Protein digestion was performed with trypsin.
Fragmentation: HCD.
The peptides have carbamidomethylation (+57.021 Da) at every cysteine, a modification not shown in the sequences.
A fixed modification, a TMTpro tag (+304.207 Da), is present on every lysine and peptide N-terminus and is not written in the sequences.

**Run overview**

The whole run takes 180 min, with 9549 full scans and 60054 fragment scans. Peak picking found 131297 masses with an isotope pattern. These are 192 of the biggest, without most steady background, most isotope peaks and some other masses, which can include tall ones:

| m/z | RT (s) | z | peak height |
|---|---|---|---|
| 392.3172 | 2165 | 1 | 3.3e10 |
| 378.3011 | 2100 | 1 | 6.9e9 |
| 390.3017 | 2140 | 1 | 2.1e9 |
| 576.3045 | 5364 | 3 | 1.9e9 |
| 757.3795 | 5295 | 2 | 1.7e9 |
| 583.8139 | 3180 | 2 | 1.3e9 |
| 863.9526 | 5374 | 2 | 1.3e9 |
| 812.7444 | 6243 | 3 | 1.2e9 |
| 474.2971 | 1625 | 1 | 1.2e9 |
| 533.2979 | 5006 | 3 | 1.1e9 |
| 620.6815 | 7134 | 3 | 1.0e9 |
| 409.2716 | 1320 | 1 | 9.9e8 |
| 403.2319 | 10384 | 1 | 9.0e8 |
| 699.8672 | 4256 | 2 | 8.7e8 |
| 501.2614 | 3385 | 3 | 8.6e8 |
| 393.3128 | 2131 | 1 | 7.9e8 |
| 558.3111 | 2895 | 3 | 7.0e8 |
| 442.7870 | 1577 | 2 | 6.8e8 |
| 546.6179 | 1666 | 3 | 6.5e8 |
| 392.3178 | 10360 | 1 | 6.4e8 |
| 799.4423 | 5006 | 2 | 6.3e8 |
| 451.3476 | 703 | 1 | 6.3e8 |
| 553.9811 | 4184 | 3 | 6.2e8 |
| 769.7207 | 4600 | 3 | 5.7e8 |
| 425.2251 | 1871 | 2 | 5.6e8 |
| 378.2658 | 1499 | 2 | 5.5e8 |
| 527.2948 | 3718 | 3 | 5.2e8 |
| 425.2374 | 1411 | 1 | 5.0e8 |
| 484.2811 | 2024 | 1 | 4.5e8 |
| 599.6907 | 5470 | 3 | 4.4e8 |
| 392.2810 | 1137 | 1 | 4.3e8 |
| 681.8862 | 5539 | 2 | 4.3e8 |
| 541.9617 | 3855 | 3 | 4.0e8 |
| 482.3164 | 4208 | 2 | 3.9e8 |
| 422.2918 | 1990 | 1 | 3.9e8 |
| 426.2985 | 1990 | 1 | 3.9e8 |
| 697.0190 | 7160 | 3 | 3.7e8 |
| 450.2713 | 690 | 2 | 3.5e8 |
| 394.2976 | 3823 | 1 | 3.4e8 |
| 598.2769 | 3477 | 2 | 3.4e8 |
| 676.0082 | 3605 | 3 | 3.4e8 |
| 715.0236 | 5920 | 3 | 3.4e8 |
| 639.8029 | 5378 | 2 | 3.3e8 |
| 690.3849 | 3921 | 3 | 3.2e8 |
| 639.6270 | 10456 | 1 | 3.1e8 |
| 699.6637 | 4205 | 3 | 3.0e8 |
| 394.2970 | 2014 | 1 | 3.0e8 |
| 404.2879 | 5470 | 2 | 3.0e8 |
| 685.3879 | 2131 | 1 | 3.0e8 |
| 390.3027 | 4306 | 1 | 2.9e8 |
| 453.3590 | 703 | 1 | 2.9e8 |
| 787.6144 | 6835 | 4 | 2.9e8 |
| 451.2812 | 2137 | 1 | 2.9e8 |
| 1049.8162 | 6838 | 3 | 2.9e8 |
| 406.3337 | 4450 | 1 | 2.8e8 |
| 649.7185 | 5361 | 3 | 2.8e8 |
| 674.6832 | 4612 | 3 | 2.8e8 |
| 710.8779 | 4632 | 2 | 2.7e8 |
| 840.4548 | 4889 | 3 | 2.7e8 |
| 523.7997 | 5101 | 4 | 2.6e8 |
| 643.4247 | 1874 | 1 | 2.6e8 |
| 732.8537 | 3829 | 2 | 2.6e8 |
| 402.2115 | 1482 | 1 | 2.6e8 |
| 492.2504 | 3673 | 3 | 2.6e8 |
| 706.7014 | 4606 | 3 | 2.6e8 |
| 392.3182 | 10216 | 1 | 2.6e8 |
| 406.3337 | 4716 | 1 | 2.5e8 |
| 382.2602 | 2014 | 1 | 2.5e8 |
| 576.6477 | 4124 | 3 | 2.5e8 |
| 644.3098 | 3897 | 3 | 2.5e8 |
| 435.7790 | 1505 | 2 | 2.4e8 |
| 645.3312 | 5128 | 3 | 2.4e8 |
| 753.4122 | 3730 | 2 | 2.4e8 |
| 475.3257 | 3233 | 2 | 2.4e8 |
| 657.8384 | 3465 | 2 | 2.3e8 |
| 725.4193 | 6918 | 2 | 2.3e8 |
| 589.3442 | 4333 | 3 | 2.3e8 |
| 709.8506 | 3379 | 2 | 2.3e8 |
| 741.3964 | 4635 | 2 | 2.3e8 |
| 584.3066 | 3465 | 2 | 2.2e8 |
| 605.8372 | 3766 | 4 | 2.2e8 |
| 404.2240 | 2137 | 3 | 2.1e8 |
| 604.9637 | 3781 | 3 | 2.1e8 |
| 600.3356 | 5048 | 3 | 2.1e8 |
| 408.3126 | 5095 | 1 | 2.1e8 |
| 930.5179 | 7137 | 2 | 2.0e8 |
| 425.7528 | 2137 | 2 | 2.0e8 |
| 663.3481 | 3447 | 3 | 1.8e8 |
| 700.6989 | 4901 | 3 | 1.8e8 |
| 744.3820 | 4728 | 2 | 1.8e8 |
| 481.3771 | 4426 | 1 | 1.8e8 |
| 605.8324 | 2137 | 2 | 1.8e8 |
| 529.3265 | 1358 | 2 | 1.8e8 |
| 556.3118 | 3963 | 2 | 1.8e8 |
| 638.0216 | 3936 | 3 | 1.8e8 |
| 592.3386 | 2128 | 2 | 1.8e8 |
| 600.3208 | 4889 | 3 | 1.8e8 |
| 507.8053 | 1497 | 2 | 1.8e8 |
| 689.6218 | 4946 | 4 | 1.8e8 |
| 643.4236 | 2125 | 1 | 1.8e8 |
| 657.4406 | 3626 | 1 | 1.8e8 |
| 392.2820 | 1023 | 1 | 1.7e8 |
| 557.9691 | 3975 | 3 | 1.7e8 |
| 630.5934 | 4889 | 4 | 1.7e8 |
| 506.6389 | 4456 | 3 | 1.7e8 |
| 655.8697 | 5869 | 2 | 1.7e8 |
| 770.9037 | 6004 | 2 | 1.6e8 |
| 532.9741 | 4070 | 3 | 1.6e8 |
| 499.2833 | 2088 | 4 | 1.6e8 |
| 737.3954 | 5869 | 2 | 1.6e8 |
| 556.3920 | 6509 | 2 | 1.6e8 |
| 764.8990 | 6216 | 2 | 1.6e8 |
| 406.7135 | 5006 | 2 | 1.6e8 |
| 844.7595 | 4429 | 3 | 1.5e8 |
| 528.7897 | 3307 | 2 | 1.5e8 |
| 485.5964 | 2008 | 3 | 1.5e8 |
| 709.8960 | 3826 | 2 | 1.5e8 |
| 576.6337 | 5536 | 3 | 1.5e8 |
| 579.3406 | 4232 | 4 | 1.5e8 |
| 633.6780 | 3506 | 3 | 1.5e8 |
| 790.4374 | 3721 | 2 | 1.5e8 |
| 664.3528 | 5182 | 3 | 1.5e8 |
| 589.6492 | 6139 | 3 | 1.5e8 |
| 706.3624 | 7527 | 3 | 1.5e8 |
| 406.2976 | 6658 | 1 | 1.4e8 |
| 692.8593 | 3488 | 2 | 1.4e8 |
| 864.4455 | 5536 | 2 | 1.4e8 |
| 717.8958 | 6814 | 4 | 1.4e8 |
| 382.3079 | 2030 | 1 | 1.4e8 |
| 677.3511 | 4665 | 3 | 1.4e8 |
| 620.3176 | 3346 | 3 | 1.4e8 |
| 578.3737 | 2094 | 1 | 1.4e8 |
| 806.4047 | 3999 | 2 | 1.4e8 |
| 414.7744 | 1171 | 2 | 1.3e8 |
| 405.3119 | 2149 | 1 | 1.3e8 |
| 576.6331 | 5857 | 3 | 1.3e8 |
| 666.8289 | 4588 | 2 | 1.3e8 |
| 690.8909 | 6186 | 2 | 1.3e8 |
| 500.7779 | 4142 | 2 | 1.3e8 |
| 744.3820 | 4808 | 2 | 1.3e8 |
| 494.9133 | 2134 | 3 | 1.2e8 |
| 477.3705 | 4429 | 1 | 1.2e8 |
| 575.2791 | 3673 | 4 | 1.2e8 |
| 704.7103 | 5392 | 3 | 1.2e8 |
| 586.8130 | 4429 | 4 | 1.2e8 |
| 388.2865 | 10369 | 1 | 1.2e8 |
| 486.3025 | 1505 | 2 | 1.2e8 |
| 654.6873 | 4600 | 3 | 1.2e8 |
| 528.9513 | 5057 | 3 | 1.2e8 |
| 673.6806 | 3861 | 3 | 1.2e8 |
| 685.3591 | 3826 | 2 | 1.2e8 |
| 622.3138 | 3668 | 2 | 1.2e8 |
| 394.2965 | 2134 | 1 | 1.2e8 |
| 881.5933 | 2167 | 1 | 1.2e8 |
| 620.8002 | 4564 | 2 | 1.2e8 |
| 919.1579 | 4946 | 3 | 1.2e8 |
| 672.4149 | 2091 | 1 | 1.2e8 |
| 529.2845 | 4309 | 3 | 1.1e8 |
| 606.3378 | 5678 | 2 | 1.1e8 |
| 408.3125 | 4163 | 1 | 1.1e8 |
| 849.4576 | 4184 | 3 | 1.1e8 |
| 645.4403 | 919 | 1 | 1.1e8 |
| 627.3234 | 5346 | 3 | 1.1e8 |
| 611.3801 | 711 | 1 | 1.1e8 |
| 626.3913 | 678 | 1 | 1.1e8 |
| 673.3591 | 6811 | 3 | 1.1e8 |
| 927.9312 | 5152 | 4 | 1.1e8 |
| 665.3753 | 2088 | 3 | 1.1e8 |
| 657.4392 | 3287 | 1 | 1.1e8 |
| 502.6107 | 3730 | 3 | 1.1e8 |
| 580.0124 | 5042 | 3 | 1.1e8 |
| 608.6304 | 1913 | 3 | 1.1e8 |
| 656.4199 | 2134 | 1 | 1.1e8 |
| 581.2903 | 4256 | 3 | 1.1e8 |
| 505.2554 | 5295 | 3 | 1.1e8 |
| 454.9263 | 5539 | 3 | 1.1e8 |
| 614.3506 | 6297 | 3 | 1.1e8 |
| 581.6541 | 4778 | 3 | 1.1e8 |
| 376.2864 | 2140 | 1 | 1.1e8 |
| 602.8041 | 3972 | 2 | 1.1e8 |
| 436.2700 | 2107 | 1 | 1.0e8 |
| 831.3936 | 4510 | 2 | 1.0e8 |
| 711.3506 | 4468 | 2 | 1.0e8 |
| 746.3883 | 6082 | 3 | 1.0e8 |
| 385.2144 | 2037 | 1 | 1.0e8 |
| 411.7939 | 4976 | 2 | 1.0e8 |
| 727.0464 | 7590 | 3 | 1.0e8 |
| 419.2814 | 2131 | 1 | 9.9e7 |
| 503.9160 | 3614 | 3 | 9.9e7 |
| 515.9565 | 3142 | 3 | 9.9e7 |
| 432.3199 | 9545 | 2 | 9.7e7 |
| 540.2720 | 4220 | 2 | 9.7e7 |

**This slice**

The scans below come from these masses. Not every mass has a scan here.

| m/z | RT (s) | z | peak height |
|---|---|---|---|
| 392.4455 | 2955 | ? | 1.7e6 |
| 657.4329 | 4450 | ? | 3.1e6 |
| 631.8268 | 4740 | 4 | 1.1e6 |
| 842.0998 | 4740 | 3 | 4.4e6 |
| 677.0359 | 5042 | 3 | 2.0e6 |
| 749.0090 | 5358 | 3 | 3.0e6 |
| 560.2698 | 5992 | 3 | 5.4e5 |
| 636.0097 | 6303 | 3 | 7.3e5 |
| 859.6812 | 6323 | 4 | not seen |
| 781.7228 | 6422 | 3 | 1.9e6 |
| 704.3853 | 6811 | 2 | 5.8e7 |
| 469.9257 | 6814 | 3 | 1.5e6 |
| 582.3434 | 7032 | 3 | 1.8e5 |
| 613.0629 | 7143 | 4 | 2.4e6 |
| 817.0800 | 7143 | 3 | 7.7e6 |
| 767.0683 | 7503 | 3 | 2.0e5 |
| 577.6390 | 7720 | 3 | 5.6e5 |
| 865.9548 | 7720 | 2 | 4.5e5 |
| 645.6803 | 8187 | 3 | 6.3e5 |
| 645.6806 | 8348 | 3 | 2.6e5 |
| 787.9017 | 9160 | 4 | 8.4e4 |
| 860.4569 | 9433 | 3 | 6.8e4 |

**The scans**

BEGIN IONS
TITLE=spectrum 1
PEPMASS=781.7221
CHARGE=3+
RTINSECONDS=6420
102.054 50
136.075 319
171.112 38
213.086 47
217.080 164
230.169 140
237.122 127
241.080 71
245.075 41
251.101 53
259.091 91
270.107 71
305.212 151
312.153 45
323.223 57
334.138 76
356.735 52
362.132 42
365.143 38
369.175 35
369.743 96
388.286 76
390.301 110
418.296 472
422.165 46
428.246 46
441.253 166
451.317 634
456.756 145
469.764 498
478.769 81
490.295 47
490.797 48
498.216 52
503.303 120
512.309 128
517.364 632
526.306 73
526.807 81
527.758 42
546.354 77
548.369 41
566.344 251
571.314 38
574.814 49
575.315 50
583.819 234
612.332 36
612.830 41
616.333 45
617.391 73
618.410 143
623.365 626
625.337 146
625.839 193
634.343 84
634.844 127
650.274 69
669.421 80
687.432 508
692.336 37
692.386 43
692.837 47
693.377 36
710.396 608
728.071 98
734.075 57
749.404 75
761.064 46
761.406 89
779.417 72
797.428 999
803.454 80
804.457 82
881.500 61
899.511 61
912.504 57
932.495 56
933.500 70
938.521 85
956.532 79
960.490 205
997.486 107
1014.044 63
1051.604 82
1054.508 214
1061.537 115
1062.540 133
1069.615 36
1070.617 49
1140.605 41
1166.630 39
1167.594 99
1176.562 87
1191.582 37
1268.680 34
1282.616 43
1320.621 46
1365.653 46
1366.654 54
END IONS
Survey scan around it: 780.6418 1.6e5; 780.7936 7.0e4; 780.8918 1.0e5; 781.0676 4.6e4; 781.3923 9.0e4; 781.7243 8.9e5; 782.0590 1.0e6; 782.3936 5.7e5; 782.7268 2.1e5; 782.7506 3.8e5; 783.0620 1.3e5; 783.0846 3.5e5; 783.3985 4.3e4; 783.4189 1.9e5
Likeliest peptide: IVTS(+79.97)PDGLDTYSSGDK
Match confidence: 99%
Competing matches: none
Fragment ions:
* 136.075 = immonium Y
* 171.112 = int GL
* 213.086 = int PD
* 217.080 = int DT
* 251.101 = int YS
* 270.107 = int PDG
* 305.212 = intact tag
* 390.301 = a1
* 418.296 = b1
* 451.317 = y1
* 498.216 = int PDGLD
* 517.364 = b2
* 566.344 = y2
* 618.410 = b3
* 623.365 = y3
* 687.432 = b4-H3PO4
* 692.386 = y4-H2O
* 710.396 = y4
* 779.417 = y5-H2O
* 797.428 = y5
* 899.511 = b6-H3PO4
* 956.532 = b7-H3PO4
* 960.490 = y6
* 997.486 = b6
* 1054.508 = b7
* 1061.537 = y7
* 1062.540 = y7 13C
* 1069.615 = b8-H3PO4
* 1167.594 = b8
* 1176.562 = y8
* 1282.616 = b9
* 1365.653 = b10-H2O
* 1366.654 = b10-H2O 13C

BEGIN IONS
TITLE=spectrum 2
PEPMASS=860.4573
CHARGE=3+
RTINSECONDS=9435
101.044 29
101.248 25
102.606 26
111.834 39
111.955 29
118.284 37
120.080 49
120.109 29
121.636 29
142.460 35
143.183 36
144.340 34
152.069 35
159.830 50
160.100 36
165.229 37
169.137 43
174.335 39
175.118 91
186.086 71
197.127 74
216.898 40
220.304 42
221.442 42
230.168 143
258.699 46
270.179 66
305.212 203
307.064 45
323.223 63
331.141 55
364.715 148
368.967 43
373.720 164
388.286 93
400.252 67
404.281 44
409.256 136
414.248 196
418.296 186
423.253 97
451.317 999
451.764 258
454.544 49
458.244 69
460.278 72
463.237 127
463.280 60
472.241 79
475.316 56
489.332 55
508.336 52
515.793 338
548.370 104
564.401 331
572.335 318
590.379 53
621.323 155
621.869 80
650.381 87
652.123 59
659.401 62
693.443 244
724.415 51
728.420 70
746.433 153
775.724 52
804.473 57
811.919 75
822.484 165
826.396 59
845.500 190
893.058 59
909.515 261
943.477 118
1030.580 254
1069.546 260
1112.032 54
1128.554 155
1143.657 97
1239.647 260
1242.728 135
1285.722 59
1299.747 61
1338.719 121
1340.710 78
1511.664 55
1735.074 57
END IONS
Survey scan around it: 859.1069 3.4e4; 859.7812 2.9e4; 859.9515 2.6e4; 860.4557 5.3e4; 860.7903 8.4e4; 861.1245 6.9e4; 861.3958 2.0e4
Likeliest peptide: LTAS(+79.97)SVGQIVGLCSEEIK
Match confidence: 60%
Competing matches: LTASS(+79.97)VGQIVGLCSEEIK, probability 35%
Fragment ions (first sequence):
* 186.086 = int GQ
* 270.179 = int IVG
* 305.212 = intact tag
* 331.141 = int GLC
* 418.296 = b1
* 451.317 = y1
* 564.401 = y2
* 590.379 = b3
* 659.401 = b4-H3PO4
* 693.443 = y3
* 746.433 = b5-H3PO4
* 804.473 = y4-H2O
* 822.484 = y4
* 826.396 = b5-H2O
* 845.500 = b6-H3PO4
* 909.515 = y5
* 943.477 = b6
* 1030.580 = b8-H3PO4
* 1069.546 = y6
* 1128.554 = b8
* 1143.657 = b9-H3PO4
* 1239.647 = y8
* 1242.728 = b10-H3PO4
* 1299.747 = b11-H3PO4
* 1338.719 = y9
* 1340.710 = b10

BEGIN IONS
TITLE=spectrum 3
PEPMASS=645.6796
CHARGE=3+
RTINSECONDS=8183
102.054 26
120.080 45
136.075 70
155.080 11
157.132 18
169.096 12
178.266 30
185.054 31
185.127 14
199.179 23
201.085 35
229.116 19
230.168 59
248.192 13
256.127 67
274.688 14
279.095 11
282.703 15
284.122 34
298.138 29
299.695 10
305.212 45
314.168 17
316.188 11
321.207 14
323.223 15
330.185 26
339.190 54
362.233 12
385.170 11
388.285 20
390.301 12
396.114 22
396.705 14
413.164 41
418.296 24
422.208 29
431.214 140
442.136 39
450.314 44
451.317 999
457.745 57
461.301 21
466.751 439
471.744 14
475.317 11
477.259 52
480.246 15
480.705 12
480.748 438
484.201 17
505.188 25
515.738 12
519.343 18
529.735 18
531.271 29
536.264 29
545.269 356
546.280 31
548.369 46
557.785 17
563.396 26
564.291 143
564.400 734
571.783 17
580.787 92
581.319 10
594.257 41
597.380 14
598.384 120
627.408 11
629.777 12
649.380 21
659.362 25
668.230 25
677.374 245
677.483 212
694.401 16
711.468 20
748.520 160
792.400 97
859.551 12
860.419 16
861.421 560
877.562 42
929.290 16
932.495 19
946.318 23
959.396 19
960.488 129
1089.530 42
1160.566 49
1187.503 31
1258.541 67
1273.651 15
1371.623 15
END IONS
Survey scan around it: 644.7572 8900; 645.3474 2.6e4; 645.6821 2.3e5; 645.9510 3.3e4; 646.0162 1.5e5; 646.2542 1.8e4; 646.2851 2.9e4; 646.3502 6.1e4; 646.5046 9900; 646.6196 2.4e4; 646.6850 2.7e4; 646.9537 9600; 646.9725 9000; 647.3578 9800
Likeliest peptide: GDSLDS(+79.97)VEALIK
Match confidence: 50%
Competing matches: GDSLDS(+79.97)VEALLK, probability 50%
Fragment ions (first sequence):
* 102.054 = immonium E
* 157.132 = int AL-CO
* 185.127 = int AL
* 201.085 = int EA
* 229.116 = int LD
* 282.703 = y2++
* 305.212 = intact tag
* 314.168 = int EAL
* 362.233 = b1
* 396.114 = int LDS(+79.97)
* 451.317 = y1
* 477.259 = b2
* 546.280 = b3-H2O
* 564.291 = b3
* 564.400 = y2
* 649.380 = a4
* 659.362 = b4-H2O
* 677.374 = b4
* 677.483 = y3
* 748.520 = y4
* 792.400 = b5
* 859.551 = y5-H2O
* 861.421 = b6-H3PO4
* 877.562 = y5
* 959.396 = b6
* 960.488 = b7-H3PO4
* 1089.530 = b8-H3PO4
* 1160.566 = b9-H3PO4
* 1187.503 = b8
* 1258.541 = b9
* 1273.651 = b10-H3PO4
* 1371.623 = b10

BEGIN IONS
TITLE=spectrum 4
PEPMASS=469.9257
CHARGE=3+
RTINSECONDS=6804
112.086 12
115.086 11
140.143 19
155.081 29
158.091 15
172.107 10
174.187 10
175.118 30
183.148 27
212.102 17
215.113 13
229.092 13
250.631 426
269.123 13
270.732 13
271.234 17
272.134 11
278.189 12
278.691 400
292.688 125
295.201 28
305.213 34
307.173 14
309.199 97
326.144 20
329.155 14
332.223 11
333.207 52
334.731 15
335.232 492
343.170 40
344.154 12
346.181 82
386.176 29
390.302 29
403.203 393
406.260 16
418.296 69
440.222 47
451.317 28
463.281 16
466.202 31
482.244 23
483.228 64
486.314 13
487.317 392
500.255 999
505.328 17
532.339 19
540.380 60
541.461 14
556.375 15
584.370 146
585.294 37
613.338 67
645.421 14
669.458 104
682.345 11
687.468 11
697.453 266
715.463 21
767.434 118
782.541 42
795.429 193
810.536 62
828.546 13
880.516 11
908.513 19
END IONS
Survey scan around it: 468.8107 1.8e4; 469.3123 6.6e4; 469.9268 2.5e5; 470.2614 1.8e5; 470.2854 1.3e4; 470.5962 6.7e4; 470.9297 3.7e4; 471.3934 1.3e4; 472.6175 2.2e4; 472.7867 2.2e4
Likeliest peptide: LS(+79.97)PLLPGGGGR
Match confidence: 98%
Competing matches: none
Fragment ions:
* 112.086 = immonium R-NH3
* 155.081 = int PG
* 158.091 = y1-NH3
* 175.118 = y1
* 212.102 = int PGG
* 215.113 = y2-NH3
* 229.092 = int GGGG
* 250.631 = y6++
* 269.123 = int PGGG
* 272.134 = y3-NH3
* 305.213 = intact tag
* 307.173 = y7++
* 326.144 = int PGGGG
* 329.155 = y4-NH3
* 346.181 = y4
* 386.176 = y5-NH3
* 390.302 = a1
* 403.203 = y5
* 418.296 = b1
* 483.228 = y6-NH3
* 487.317 = b2-H3PO4
* 500.255 = y6
* 584.370 = b3-H3PO4
* 585.294 = b2
* 613.338 = y7
* 682.345 = b3
* 697.453 = b4-H3PO4
* 767.434 = a4
* 795.429 = b4
* 810.536 = b5-H3PO4
* 880.516 = a5
* 908.513 = b5

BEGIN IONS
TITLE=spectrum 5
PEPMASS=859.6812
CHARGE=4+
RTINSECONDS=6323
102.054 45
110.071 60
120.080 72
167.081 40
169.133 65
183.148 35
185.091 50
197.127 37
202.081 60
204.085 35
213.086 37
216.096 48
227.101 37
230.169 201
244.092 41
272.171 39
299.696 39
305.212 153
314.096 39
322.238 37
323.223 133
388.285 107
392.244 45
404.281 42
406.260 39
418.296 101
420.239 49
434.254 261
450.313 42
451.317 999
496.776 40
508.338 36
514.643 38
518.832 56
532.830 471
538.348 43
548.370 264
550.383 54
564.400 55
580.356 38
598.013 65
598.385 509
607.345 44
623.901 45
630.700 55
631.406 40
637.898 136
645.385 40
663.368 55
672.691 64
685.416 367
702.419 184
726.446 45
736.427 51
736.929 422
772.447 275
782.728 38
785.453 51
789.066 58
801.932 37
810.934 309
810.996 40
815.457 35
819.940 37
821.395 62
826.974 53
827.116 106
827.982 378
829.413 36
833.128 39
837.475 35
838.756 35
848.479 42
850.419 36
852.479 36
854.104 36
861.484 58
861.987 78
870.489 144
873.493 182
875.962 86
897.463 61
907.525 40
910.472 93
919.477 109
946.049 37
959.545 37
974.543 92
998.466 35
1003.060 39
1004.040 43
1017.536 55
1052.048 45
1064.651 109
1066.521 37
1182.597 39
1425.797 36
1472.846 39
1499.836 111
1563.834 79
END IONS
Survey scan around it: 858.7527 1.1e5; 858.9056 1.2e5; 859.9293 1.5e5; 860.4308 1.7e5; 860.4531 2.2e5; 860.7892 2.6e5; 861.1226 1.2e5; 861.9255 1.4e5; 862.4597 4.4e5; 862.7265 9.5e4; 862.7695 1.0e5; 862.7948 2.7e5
Likeliest peptide: EPTKPLES(+79.97)PTS(+79.97)PVSNETTSSFK
Match confidence: 60%
Competing matches: EPTKPLES(+79.97)PT(+79.97)SPVSNETTSSFK, probability 35%
Fragment ions (first sequence):
* 102.054 = immonium E
* 120.080 = immonium F
* 169.133 = int PV-CO
* 197.127 = int PV
* 202.081 = int SN
* 216.096 = int NE-CO
* 244.092 = int NE
* 299.696 = y2++
* 305.212 = intact tag
* 406.260 = a1
* 434.254 = b1
* 451.317 = y1
* 532.830 = b4++
* 598.385 = y2
* 631.406 = int PTK
* 637.898 = b6++
* 685.416 = y3
* 702.419 = b7++
* 736.929 = b8-H3PO4++
* 772.447 = y4
* 785.453 = b9-H3PO4++
* 873.493 = y5
* 875.962 = b10-H2O++
* 919.477 = b11-H3PO4++
* 974.543 = y6
* 1017.536 = b13-H3PO4++
* 1064.651 = b4
* 1066.521 = b13++
* 1182.597 = b16-H3PO4++
* 1472.846 = b8-H3PO4

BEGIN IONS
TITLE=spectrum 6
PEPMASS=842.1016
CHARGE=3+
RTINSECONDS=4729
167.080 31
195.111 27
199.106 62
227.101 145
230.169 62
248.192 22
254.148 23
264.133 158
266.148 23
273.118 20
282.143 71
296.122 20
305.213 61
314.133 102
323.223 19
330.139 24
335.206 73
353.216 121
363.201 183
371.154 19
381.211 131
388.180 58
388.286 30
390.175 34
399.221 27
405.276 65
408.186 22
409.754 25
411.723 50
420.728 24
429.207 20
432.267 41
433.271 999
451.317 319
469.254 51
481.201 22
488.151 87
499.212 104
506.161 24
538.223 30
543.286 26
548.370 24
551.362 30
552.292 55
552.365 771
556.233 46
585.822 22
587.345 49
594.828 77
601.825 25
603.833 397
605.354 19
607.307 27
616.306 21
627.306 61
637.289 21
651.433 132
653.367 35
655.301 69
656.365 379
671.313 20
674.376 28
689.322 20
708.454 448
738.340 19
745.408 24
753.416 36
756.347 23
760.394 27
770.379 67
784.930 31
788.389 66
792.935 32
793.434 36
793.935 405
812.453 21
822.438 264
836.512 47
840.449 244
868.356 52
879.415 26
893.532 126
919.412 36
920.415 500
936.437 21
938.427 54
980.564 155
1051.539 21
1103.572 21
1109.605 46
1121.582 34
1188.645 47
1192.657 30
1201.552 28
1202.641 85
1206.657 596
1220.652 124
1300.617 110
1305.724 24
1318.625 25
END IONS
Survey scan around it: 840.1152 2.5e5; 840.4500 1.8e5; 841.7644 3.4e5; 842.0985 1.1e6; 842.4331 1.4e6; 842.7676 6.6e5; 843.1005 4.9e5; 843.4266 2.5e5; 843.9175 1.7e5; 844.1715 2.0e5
Likeliest peptide: QPGS(+79.97)PSPPSVPESGQGVTK
Match confidence: 85%
Competing matches: QPGSPS(+79.97)PPSVPESGQGVTK, probability 10%
Fragment ions (first sequence):
* 195.111 = int PP
* 199.106 = int PE-CO
* 227.101 = int PE
* 264.133 = int PSP-H2O
* 273.118 = int SGQ
* 282.143 = int PSP
* 296.122 = int PES-H2O
* 305.213 = intact tag
* 314.133 = int PES
* 330.139 = int SGQG
* 371.154 = int PESG
* 381.211 = int PPSV
* 405.276 = a1
* 409.754 = y5-H2O++
* 433.271 = b1
* 451.317 = y1
* 499.212 = int PESGQ
* 506.161 = int PGS(+79.97)PS
* 552.365 = y2
* 556.233 = int PESGQG
* 587.345 = b3
* 594.828 = y9-H2O++
* 603.833 = y9++
* 607.307 = int PPSVPE
* 651.433 = y3
* 653.367 = y10++
* 656.365 = b4-H3PO4
* 708.454 = y4
* 745.408 = y12++
* 753.416 = b5-H3PO4
* 784.930 = y13-H2O++
* 793.935 = y13++
* 836.512 = y5
* 840.449 = b6-H3PO4
* 893.532 = y6
* 920.415 = b6-H2O
* 938.427 = b6
* 980.564 = y7
* 1109.605 = y8
* 1121.582 = b9-H3PO4
* 1188.645 = y9-H2O
* 1201.552 = b9-H2O
* 1206.657 = y9
* 1220.652 = b10-H3PO4
* 1300.617 = b10-H2O
* 1305.724 = y10
* 1318.625 = b10

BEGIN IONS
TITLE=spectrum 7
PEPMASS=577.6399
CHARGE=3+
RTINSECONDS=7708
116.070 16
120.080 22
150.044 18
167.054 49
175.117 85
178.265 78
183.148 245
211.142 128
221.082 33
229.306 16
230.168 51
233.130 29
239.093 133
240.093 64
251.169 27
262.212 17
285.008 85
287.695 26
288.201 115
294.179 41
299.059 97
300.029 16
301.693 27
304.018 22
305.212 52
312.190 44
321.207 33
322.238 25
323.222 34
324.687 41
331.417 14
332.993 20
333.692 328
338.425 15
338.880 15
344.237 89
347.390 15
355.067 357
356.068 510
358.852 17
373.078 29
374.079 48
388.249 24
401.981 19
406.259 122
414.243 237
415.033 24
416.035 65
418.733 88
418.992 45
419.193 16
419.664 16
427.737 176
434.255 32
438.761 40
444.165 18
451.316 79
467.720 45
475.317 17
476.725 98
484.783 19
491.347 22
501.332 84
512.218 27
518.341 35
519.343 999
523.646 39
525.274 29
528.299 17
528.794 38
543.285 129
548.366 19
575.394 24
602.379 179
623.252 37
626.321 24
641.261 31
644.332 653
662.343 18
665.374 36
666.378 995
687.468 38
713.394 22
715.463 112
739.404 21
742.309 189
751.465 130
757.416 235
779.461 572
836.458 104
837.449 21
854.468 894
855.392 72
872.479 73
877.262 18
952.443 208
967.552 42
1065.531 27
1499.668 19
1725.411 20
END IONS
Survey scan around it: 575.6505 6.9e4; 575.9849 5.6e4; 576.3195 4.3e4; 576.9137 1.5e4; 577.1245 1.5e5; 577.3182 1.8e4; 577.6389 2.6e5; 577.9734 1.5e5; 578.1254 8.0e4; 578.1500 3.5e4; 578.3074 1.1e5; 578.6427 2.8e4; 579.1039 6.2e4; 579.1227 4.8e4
Likeliest peptide: TLM(+15.99)LPLTEGS(+79.97)LR
Match confidence: 98%
Competing matches: none
Fragment ions:
* 175.117 = y1
* 183.148 = int LP-CO
* 211.142 = int LP
* 288.201 = y2
* 294.179 = int PLT-H2O
* 305.212 = intact tag
* 312.190 = int PLT
* 406.259 = b1
* 414.243 = y4-H3PO4
* 419.193 = y7-H2O++
* 427.737 = y8-H3PO4++
* 467.720 = y8-H2O++
* 476.725 = y8++
* 491.347 = a2
* 501.332 = b2-H2O
* 512.218 = y4
* 519.343 = b2
* 543.285 = y5-H3PO4
* 602.379 = b3-CH4SO
* 623.252 = y5-H2O
* 641.261 = y5
* 644.332 = y6-H3PO4
* 666.378 = b3
* 715.463 = b4-CH4SO
* 742.309 = y6
* 751.465 = a4
* 757.416 = y7-H3PO4
* 779.461 = b4
* 854.468 = y8-H3PO4
* 855.392 = y7
* 952.443 = y8
* 967.552 = y9-H3PO4
* 1065.531 = y9

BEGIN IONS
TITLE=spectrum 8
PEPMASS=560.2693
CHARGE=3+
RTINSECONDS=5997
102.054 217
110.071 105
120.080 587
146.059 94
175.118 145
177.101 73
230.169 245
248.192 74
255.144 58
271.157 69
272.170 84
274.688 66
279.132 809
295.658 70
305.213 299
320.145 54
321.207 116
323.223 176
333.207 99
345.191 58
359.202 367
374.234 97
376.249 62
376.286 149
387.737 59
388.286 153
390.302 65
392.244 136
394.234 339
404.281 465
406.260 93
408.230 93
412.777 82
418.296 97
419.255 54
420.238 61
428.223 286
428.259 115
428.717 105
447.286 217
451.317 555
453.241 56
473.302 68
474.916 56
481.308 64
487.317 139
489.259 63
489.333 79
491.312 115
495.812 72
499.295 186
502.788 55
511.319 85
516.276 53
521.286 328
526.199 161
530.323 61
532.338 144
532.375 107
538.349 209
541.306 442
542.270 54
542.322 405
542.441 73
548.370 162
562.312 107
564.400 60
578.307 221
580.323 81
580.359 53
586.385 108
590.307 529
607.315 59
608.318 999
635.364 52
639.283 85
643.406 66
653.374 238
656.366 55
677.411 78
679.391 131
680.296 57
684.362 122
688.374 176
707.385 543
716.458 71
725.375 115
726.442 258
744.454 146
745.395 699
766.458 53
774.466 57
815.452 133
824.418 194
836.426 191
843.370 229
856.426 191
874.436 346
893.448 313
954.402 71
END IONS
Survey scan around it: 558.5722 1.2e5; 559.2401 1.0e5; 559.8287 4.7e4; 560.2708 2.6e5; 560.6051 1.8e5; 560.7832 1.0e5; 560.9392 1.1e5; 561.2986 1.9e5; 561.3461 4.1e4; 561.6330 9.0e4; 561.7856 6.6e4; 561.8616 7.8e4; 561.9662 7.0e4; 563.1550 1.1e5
Likeliest peptide: SESVEGFLS(+79.97)PSR
Match confidence: 98%
Competing matches: none
Fragment ions:
* 102.054 = immonium E
* 120.080 = immonium F
* 175.118 = y1
* 271.157 = y5-H3PO4++
* 305.213 = intact tag
* 320.145 = y5++
* 359.202 = y3
* 392.244 = b1
* 428.223 = y4-H3PO4
* 521.286 = b2
* 526.199 = y4
* 541.306 = y5-H3PO4
* 580.323 = a3
* 590.307 = b3-H2O
* 608.318 = b3
* 639.283 = y5
* 679.391 = a4
* 688.374 = y6-H3PO4
* 707.385 = b4
* 745.395 = y7-H3PO4
* 836.426 = b5
* 843.370 = y7
* 874.436 = y8-H3PO4
* 893.448 = b6
* 954.402 = y8-H2O

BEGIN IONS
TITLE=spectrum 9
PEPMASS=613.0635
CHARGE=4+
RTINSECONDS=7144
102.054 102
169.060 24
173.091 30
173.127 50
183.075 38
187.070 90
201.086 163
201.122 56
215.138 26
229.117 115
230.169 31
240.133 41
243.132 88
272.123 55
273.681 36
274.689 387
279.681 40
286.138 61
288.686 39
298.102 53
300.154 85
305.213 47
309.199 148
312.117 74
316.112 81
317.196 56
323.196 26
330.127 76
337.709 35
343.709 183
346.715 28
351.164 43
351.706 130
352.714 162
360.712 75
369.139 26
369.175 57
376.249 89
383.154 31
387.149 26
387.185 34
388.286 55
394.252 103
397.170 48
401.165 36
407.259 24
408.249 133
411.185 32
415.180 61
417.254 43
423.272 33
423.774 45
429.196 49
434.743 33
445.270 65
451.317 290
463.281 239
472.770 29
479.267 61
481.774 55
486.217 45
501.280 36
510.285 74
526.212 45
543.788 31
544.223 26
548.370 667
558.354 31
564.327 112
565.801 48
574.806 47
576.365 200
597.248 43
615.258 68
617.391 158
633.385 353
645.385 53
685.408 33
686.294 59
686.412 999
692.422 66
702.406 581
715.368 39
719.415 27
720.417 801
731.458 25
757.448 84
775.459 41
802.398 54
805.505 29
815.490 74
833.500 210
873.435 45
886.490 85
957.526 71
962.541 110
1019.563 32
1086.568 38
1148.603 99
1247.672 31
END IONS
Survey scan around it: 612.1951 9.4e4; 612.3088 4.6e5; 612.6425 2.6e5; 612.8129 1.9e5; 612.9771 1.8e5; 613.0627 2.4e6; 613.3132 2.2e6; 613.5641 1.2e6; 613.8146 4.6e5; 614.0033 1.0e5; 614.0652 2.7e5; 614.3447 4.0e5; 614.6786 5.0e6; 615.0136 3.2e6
Likeliest peptide: ASLGSLEGEVEAEASS(+79.97)PK
Match confidence: 99%
Competing matches: none
Fragment ions:
* 102.054 = immonium E
* 169.060 = int EG-H2O
* 173.091 = int EA-CO
* 173.127 = int SL-CO
* 183.075 = int EA-H2O
* 187.070 = int EG
* 201.086 = int EA
* 201.122 = int SL
* 215.138 = int LE-CO
* 229.117 = int EV
* 243.132 = int LE
* 272.123 = int AEA
* 274.689 = y2++
* 286.138 = int GEV
* 298.102 = int EGE-H2O
* 300.154 = int LEG
* 305.213 = intact tag
* 309.199 = y3-H3PO4++
* 312.117 = int EAE-H2O
* 316.112 = int EGE
* 330.127 = int EAE
* 352.714 = y4-H3PO4++
* 376.249 = b1
* 387.185 = int GSLE
* 401.165 = int EAEA
* 415.180 = int EGEV
* 429.196 = int LEGE
* 445.270 = b2-H2O
* 451.317 = y1
* 463.281 = b2
* 548.370 = y2
* 558.354 = b3-H2O
* 576.365 = b3
* 617.391 = y3-H3PO4
* 633.385 = b4
* 692.422 = a5
* 702.406 = b5-H2O
* 715.368 = y3
* 720.417 = b5
* 775.459 = y5-H3PO4
* 802.398 = y4
* 805.505 = a6
* 815.490 = b6-H2O
* 833.500 = b6
* 873.435 = y5
* 962.541 = b7
* 1019.563 = b8
* 1148.603 = b9
* 1247.672 = b10

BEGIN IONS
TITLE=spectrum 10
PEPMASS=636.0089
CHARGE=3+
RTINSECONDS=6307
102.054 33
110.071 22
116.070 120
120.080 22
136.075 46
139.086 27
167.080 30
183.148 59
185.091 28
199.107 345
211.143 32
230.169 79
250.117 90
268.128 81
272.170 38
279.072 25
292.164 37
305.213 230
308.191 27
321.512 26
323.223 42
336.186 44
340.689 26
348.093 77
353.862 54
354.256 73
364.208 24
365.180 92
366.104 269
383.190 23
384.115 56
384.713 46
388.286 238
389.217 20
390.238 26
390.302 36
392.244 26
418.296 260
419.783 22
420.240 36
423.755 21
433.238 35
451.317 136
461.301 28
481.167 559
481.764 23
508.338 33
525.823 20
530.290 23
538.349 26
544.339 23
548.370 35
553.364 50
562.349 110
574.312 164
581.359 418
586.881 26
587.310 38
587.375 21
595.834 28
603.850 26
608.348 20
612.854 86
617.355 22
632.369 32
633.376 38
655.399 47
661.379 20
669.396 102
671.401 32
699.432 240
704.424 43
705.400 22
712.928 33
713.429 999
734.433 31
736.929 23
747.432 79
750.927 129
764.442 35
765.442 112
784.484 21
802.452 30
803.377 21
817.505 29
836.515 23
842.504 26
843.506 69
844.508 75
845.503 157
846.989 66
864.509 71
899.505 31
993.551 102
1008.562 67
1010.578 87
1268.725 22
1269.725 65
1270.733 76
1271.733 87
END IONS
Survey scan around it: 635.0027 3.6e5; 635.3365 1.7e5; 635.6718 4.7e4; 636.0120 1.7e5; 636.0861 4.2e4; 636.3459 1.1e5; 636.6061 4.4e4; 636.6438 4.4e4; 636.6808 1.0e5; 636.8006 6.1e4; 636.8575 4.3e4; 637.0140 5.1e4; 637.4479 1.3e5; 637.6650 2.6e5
Likeliest peptide: LYPSVEKPST(+79.97)P
Match confidence: 95%
Competing matches: none
Fragment ions:
* 102.054 = immonium E
* 116.070 = y1
* 136.075 = immonium Y
* 167.080 = int PS-H2O
* 185.091 = int PS
* 199.107 = y2-H3PO4
* 279.072 = y2-H2O
* 305.213 = intact tag
* 366.104 = y3-H2O
* 383.190 = y4-H3PO4
* 384.115 = y3
* 390.302 = a1
* 418.296 = b1
* 481.167 = y4
* 544.339 = int EK-H2O
* 553.364 = a2
* 562.349 = int EK
* 581.359 = b2
* 704.424 = b7-H2O++
* 713.429 = b7++
* 747.432 = b4-H2O
* 765.442 = b4
* 836.515 = a5
* 845.503 = int PSVEK
* 846.989 = b10-H3PO4++
* 864.509 = b5
* 993.551 = b6

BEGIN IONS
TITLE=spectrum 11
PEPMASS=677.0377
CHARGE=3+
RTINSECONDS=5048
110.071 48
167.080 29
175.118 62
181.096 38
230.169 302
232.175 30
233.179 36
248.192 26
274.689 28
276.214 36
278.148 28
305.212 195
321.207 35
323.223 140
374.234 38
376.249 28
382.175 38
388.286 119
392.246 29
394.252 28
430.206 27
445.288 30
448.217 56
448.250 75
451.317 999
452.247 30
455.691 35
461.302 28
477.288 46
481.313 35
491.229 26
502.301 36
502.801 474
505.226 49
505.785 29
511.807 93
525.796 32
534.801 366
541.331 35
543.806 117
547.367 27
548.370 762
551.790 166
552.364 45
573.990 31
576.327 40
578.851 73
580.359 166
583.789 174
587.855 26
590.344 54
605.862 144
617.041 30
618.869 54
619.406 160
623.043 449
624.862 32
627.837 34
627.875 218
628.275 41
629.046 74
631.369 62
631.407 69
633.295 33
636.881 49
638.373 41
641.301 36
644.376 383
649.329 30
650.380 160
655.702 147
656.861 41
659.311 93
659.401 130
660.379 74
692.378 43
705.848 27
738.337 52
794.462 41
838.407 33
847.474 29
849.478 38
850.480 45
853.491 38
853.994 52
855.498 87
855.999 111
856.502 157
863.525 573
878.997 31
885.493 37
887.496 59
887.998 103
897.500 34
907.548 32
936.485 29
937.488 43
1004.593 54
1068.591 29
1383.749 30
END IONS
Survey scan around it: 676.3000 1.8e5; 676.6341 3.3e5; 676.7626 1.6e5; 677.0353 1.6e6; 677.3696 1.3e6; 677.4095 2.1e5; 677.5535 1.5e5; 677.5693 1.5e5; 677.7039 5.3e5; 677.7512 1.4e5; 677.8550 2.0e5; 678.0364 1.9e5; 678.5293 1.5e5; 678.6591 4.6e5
Likeliest peptide: M(+15.99)KS(+79.97)DPFAPK
Match confidence: 99%
Competing matches: none
Fragment ions:
* 274.689 = y2++
* 305.212 = intact tag
* 451.317 = y1
* 452.247 = b1
* 477.288 = b3-H3PO4++
* 534.801 = b4-H3PO4++
* 548.370 = y2
* 583.789 = b4++
* 619.406 = y3
* 644.376 = prec-H3PO4+++
* 655.702 = prec-CH4SO+++
* 656.861 = b6-H3PO4++
* 692.378 = b7-H3PO4++
* 705.848 = b6++
* 863.525 = y5
* 1068.591 = b4-H3PO4
* 1383.749 = b7-H3PO4

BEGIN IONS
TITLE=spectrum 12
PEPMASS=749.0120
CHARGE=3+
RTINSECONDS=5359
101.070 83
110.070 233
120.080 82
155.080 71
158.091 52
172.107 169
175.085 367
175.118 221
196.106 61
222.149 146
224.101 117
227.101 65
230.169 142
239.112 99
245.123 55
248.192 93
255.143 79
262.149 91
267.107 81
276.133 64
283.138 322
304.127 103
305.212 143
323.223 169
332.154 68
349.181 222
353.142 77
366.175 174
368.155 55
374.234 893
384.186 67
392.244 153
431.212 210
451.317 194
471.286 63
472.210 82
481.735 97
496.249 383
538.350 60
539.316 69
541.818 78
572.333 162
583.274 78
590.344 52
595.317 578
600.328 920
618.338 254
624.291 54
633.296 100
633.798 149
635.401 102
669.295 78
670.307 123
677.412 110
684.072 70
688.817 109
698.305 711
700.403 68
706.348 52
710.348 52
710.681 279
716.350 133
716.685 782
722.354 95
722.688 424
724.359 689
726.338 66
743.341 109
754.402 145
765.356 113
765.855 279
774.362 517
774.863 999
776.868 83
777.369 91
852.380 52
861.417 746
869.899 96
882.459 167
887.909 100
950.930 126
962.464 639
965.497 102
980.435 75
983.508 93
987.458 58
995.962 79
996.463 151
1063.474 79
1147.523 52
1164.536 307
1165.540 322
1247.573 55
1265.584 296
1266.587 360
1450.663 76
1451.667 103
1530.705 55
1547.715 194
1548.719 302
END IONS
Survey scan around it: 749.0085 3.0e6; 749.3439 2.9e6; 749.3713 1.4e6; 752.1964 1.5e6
Likeliest peptide: unassigned

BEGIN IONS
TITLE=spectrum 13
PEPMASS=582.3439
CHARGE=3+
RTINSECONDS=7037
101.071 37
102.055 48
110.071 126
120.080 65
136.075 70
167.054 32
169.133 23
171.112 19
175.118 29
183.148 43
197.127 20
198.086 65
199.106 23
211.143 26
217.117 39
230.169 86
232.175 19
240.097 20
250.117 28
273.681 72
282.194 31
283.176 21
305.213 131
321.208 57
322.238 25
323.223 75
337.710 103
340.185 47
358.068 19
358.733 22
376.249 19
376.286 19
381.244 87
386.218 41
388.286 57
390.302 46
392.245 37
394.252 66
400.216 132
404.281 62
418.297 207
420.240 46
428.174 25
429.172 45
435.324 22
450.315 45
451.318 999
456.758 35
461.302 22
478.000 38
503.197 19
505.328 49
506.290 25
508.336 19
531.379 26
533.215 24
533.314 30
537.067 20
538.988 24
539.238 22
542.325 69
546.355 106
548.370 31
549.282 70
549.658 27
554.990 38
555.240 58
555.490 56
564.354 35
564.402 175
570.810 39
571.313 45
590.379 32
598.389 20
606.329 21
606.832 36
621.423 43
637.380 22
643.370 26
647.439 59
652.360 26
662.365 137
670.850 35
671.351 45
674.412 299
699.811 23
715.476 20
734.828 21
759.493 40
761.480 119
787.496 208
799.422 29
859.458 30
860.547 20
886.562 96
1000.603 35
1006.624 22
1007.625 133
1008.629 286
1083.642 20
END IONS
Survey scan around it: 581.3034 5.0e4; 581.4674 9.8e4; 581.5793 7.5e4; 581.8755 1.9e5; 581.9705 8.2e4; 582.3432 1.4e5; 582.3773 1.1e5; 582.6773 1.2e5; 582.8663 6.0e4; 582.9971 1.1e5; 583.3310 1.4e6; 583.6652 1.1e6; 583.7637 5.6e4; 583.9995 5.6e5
Likeliest peptide: IQQLVNT(+79.97)LK
Match confidence: 99%
Competing matches: none
Fragment ions:
* 101.071 = immonium Q
* 305.213 = intact tag
* 381.244 = y4-H3PO4++
* 390.302 = a1
* 418.297 = b1
* 451.318 = y1
* 546.355 = b2
* 564.402 = y2
* 647.439 = y3-H3PO4
* 674.412 = b3
* 761.480 = y4-H3PO4
* 787.496 = b4
* 859.458 = y4
* 860.547 = y5-H3PO4
* 886.562 = b5
* 1000.603 = b6
* 1083.642 = b7-H3PO4

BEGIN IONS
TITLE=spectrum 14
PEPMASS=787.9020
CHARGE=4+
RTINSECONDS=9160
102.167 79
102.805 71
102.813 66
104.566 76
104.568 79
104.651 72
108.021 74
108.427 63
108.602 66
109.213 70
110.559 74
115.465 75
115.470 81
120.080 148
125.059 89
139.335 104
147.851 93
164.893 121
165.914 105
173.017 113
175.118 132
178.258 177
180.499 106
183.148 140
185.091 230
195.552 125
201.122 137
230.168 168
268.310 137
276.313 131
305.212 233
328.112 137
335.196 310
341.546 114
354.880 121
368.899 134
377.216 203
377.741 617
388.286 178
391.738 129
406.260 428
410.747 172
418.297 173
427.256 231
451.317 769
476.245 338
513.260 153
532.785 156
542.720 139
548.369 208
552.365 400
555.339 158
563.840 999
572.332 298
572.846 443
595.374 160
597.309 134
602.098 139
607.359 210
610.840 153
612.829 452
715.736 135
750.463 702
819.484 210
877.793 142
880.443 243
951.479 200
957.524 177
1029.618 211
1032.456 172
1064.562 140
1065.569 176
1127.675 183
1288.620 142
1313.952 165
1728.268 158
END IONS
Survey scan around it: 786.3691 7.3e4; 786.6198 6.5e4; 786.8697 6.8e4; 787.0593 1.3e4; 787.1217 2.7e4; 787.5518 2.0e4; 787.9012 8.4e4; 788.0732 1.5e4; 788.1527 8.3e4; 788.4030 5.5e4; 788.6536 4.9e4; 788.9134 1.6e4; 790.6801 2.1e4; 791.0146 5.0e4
Likeliest peptide: TPS(+79.97)PLALEDTVELSSPPLS(+79.97)PTTK
Match confidence: 98%
Competing matches: none
Fragment ions:
* 305.212 = intact tag
* 406.260 = b1
* 451.317 = y1
* 552.365 = y2
* 563.840 = y8-H3PO4++
* 572.332 = b3-H3PO4
* 607.359 = y9-H3PO4++
* 612.829 = y8++
* 750.463 = y4
* 819.484 = y5-H3PO4
* 880.443 = b5
* 951.479 = b6
* 1029.618 = y7-H3PO4
* 1064.562 = b7
* 1065.569 = b7 13C

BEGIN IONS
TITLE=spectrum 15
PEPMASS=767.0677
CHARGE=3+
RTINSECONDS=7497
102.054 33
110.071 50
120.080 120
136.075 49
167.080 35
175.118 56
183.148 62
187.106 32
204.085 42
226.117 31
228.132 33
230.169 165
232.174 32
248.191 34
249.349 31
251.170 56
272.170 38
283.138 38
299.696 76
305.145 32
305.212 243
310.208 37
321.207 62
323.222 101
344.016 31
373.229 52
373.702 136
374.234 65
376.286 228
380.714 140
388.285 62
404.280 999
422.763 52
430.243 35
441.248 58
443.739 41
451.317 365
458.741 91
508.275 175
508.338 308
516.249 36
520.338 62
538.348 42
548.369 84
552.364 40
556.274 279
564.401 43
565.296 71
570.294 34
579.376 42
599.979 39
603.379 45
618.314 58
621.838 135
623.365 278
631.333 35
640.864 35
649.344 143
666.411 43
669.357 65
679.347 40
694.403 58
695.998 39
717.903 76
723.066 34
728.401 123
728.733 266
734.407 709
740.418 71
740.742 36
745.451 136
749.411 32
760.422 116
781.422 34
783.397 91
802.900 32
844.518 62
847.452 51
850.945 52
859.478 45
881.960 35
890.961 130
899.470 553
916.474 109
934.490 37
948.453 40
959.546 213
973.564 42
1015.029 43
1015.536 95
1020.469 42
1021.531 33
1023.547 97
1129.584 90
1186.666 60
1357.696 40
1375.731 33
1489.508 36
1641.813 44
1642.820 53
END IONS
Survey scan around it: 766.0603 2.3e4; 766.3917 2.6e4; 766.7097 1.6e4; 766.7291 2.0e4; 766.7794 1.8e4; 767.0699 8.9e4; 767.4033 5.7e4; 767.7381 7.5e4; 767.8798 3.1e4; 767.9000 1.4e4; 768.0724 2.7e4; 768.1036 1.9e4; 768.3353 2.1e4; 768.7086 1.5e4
Likeliest peptide: VPPFVDLNVS(+79.97)SHDGK
Match confidence: 95%
Competing matches: none
Fragment ions:
* 110.071 = immonium H
* 120.080 = immonium F
* 228.132 = int LN
* 305.212 = intact tag
* 376.286 = a1
* 380.714 = y4++
* 404.280 = b1
* 441.248 = int PPFV
* 451.317 = y1
* 458.741 = y6-H3PO4++
* 508.275 = y7-H3PO4++
* 508.338 = y2
* 556.274 = int PPFVD
* 565.296 = y8-H3PO4++
* 621.838 = y9-H3PO4++
* 623.365 = y3
* 669.357 = int PPFVDL
* 679.347 = y10-H3PO4++
* 734.407 = prec-H3PO4+++
* 745.451 = b4
* 760.422 = y4
* 844.518 = b5
* 847.452 = y5
* 850.945 = y13-H3PO4++
* 899.470 = y14-H3PO4++
* 916.474 = y6-H3PO4
* 948.453 = y14++
* 959.546 = b6
* 1015.536 = y7-H3PO4
* 1129.584 = y8-H3PO4
* 1186.666 = b8
* 1357.696 = y10-H3PO4

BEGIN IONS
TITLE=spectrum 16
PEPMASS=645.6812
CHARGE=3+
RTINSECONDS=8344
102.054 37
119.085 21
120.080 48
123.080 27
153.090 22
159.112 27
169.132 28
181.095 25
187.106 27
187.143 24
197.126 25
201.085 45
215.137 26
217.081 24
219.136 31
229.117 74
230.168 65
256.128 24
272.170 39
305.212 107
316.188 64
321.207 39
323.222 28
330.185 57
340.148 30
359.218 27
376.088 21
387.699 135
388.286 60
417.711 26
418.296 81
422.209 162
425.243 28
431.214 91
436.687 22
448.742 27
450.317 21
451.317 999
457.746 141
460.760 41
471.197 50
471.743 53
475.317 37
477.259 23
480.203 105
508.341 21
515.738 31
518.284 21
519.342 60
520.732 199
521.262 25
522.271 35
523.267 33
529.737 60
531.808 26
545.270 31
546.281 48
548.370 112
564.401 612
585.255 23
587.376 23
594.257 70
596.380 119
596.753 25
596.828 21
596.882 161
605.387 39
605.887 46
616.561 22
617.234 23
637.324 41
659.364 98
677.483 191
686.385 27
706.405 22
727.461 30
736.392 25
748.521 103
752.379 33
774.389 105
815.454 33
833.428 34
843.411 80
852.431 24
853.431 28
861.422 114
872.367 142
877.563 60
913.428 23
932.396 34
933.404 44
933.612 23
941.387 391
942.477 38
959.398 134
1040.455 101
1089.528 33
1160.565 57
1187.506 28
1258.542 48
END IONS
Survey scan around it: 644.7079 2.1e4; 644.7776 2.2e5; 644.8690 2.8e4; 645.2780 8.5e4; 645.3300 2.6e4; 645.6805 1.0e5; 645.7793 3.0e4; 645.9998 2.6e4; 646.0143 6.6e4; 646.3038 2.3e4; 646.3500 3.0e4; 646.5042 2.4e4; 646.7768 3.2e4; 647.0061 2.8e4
Likeliest peptide: GDS(+79.97)LDSVEALIK
Match confidence: 50%
Competing matches: GDS(+79.97)LDSVEALLK, probability 50%
Fragment ions (first sequence):
* 102.054 = immonium E
* 159.112 = int SV-CO
* 187.106 = int SV
* 201.085 = int EA
* 229.117 = int LD
* 305.212 = intact tag
* 451.317 = y1
* 477.259 = b2
* 546.281 = b3-H3PO4
* 564.401 = y2
* 659.364 = b4-H3PO4
* 677.483 = y3
* 748.521 = y4
* 774.389 = b5-H3PO4
* 861.422 = b6-H3PO4
* 872.367 = b5
* 877.563 = y5
* 941.387 = b6-H2O
* 959.398 = b6
* 1040.455 = b7-H2O
* 1089.528 = b8-H3PO4
* 1160.565 = b9-H3PO4
* 1187.506 = b8
* 1258.542 = b9

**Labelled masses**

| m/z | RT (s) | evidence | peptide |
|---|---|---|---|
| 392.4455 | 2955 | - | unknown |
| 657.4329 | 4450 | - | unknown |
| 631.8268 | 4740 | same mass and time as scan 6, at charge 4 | QPGS(+79.97)PSPPSVPESGQGVTK (site uncertain) |
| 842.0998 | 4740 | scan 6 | QPGS(+79.97)PSPPSVPESGQGVTK (site uncertain) |
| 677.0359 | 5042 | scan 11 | M(+15.99)KS(+79.97)DPFAPK |
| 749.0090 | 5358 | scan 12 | unknown |
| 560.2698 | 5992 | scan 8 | SESVEGFLS(+79.97)PSR |
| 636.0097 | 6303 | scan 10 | LYPSVEKPST(+79.97)P |
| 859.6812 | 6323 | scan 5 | EPTKPLES(+79.97)PTS(+79.97)PVSNETTSSFK (site uncertain) |
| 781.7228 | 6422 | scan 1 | IVTS(+79.97)PDGLDTYSSGDK |
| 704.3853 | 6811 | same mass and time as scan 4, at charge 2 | LS(+79.97)PLLPGGGGR |
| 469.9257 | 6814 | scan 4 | LS(+79.97)PLLPGGGGR |
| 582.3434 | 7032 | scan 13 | IQQLVNT(+79.97)LK |
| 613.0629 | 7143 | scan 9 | ASLGSLEGEVEAEASS(+79.97)PK |
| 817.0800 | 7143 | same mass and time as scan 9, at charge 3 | ASLGSLEGEVEAEASS(+79.97)PK |
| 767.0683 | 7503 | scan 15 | VPPFVDLNVS(+79.97)SHDGK |
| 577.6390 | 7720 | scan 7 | TLM(+15.99)LPLTEGS(+79.97)LR |
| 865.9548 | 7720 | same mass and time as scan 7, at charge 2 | TLM(+15.99)LPLTEGS(+79.97)LR |
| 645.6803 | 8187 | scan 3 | GDSLDS(+79.97)VEALIK (I or L uncertain) |
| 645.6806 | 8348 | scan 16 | GDS(+79.97)LDSVEALIK (I or L uncertain) |
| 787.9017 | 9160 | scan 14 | TPS(+79.97)PLALEDTVELSSPPLS(+79.97)PTTK |
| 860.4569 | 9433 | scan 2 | LTAS(+79.97)SVGQIVGLCSEEIK (site uncertain) |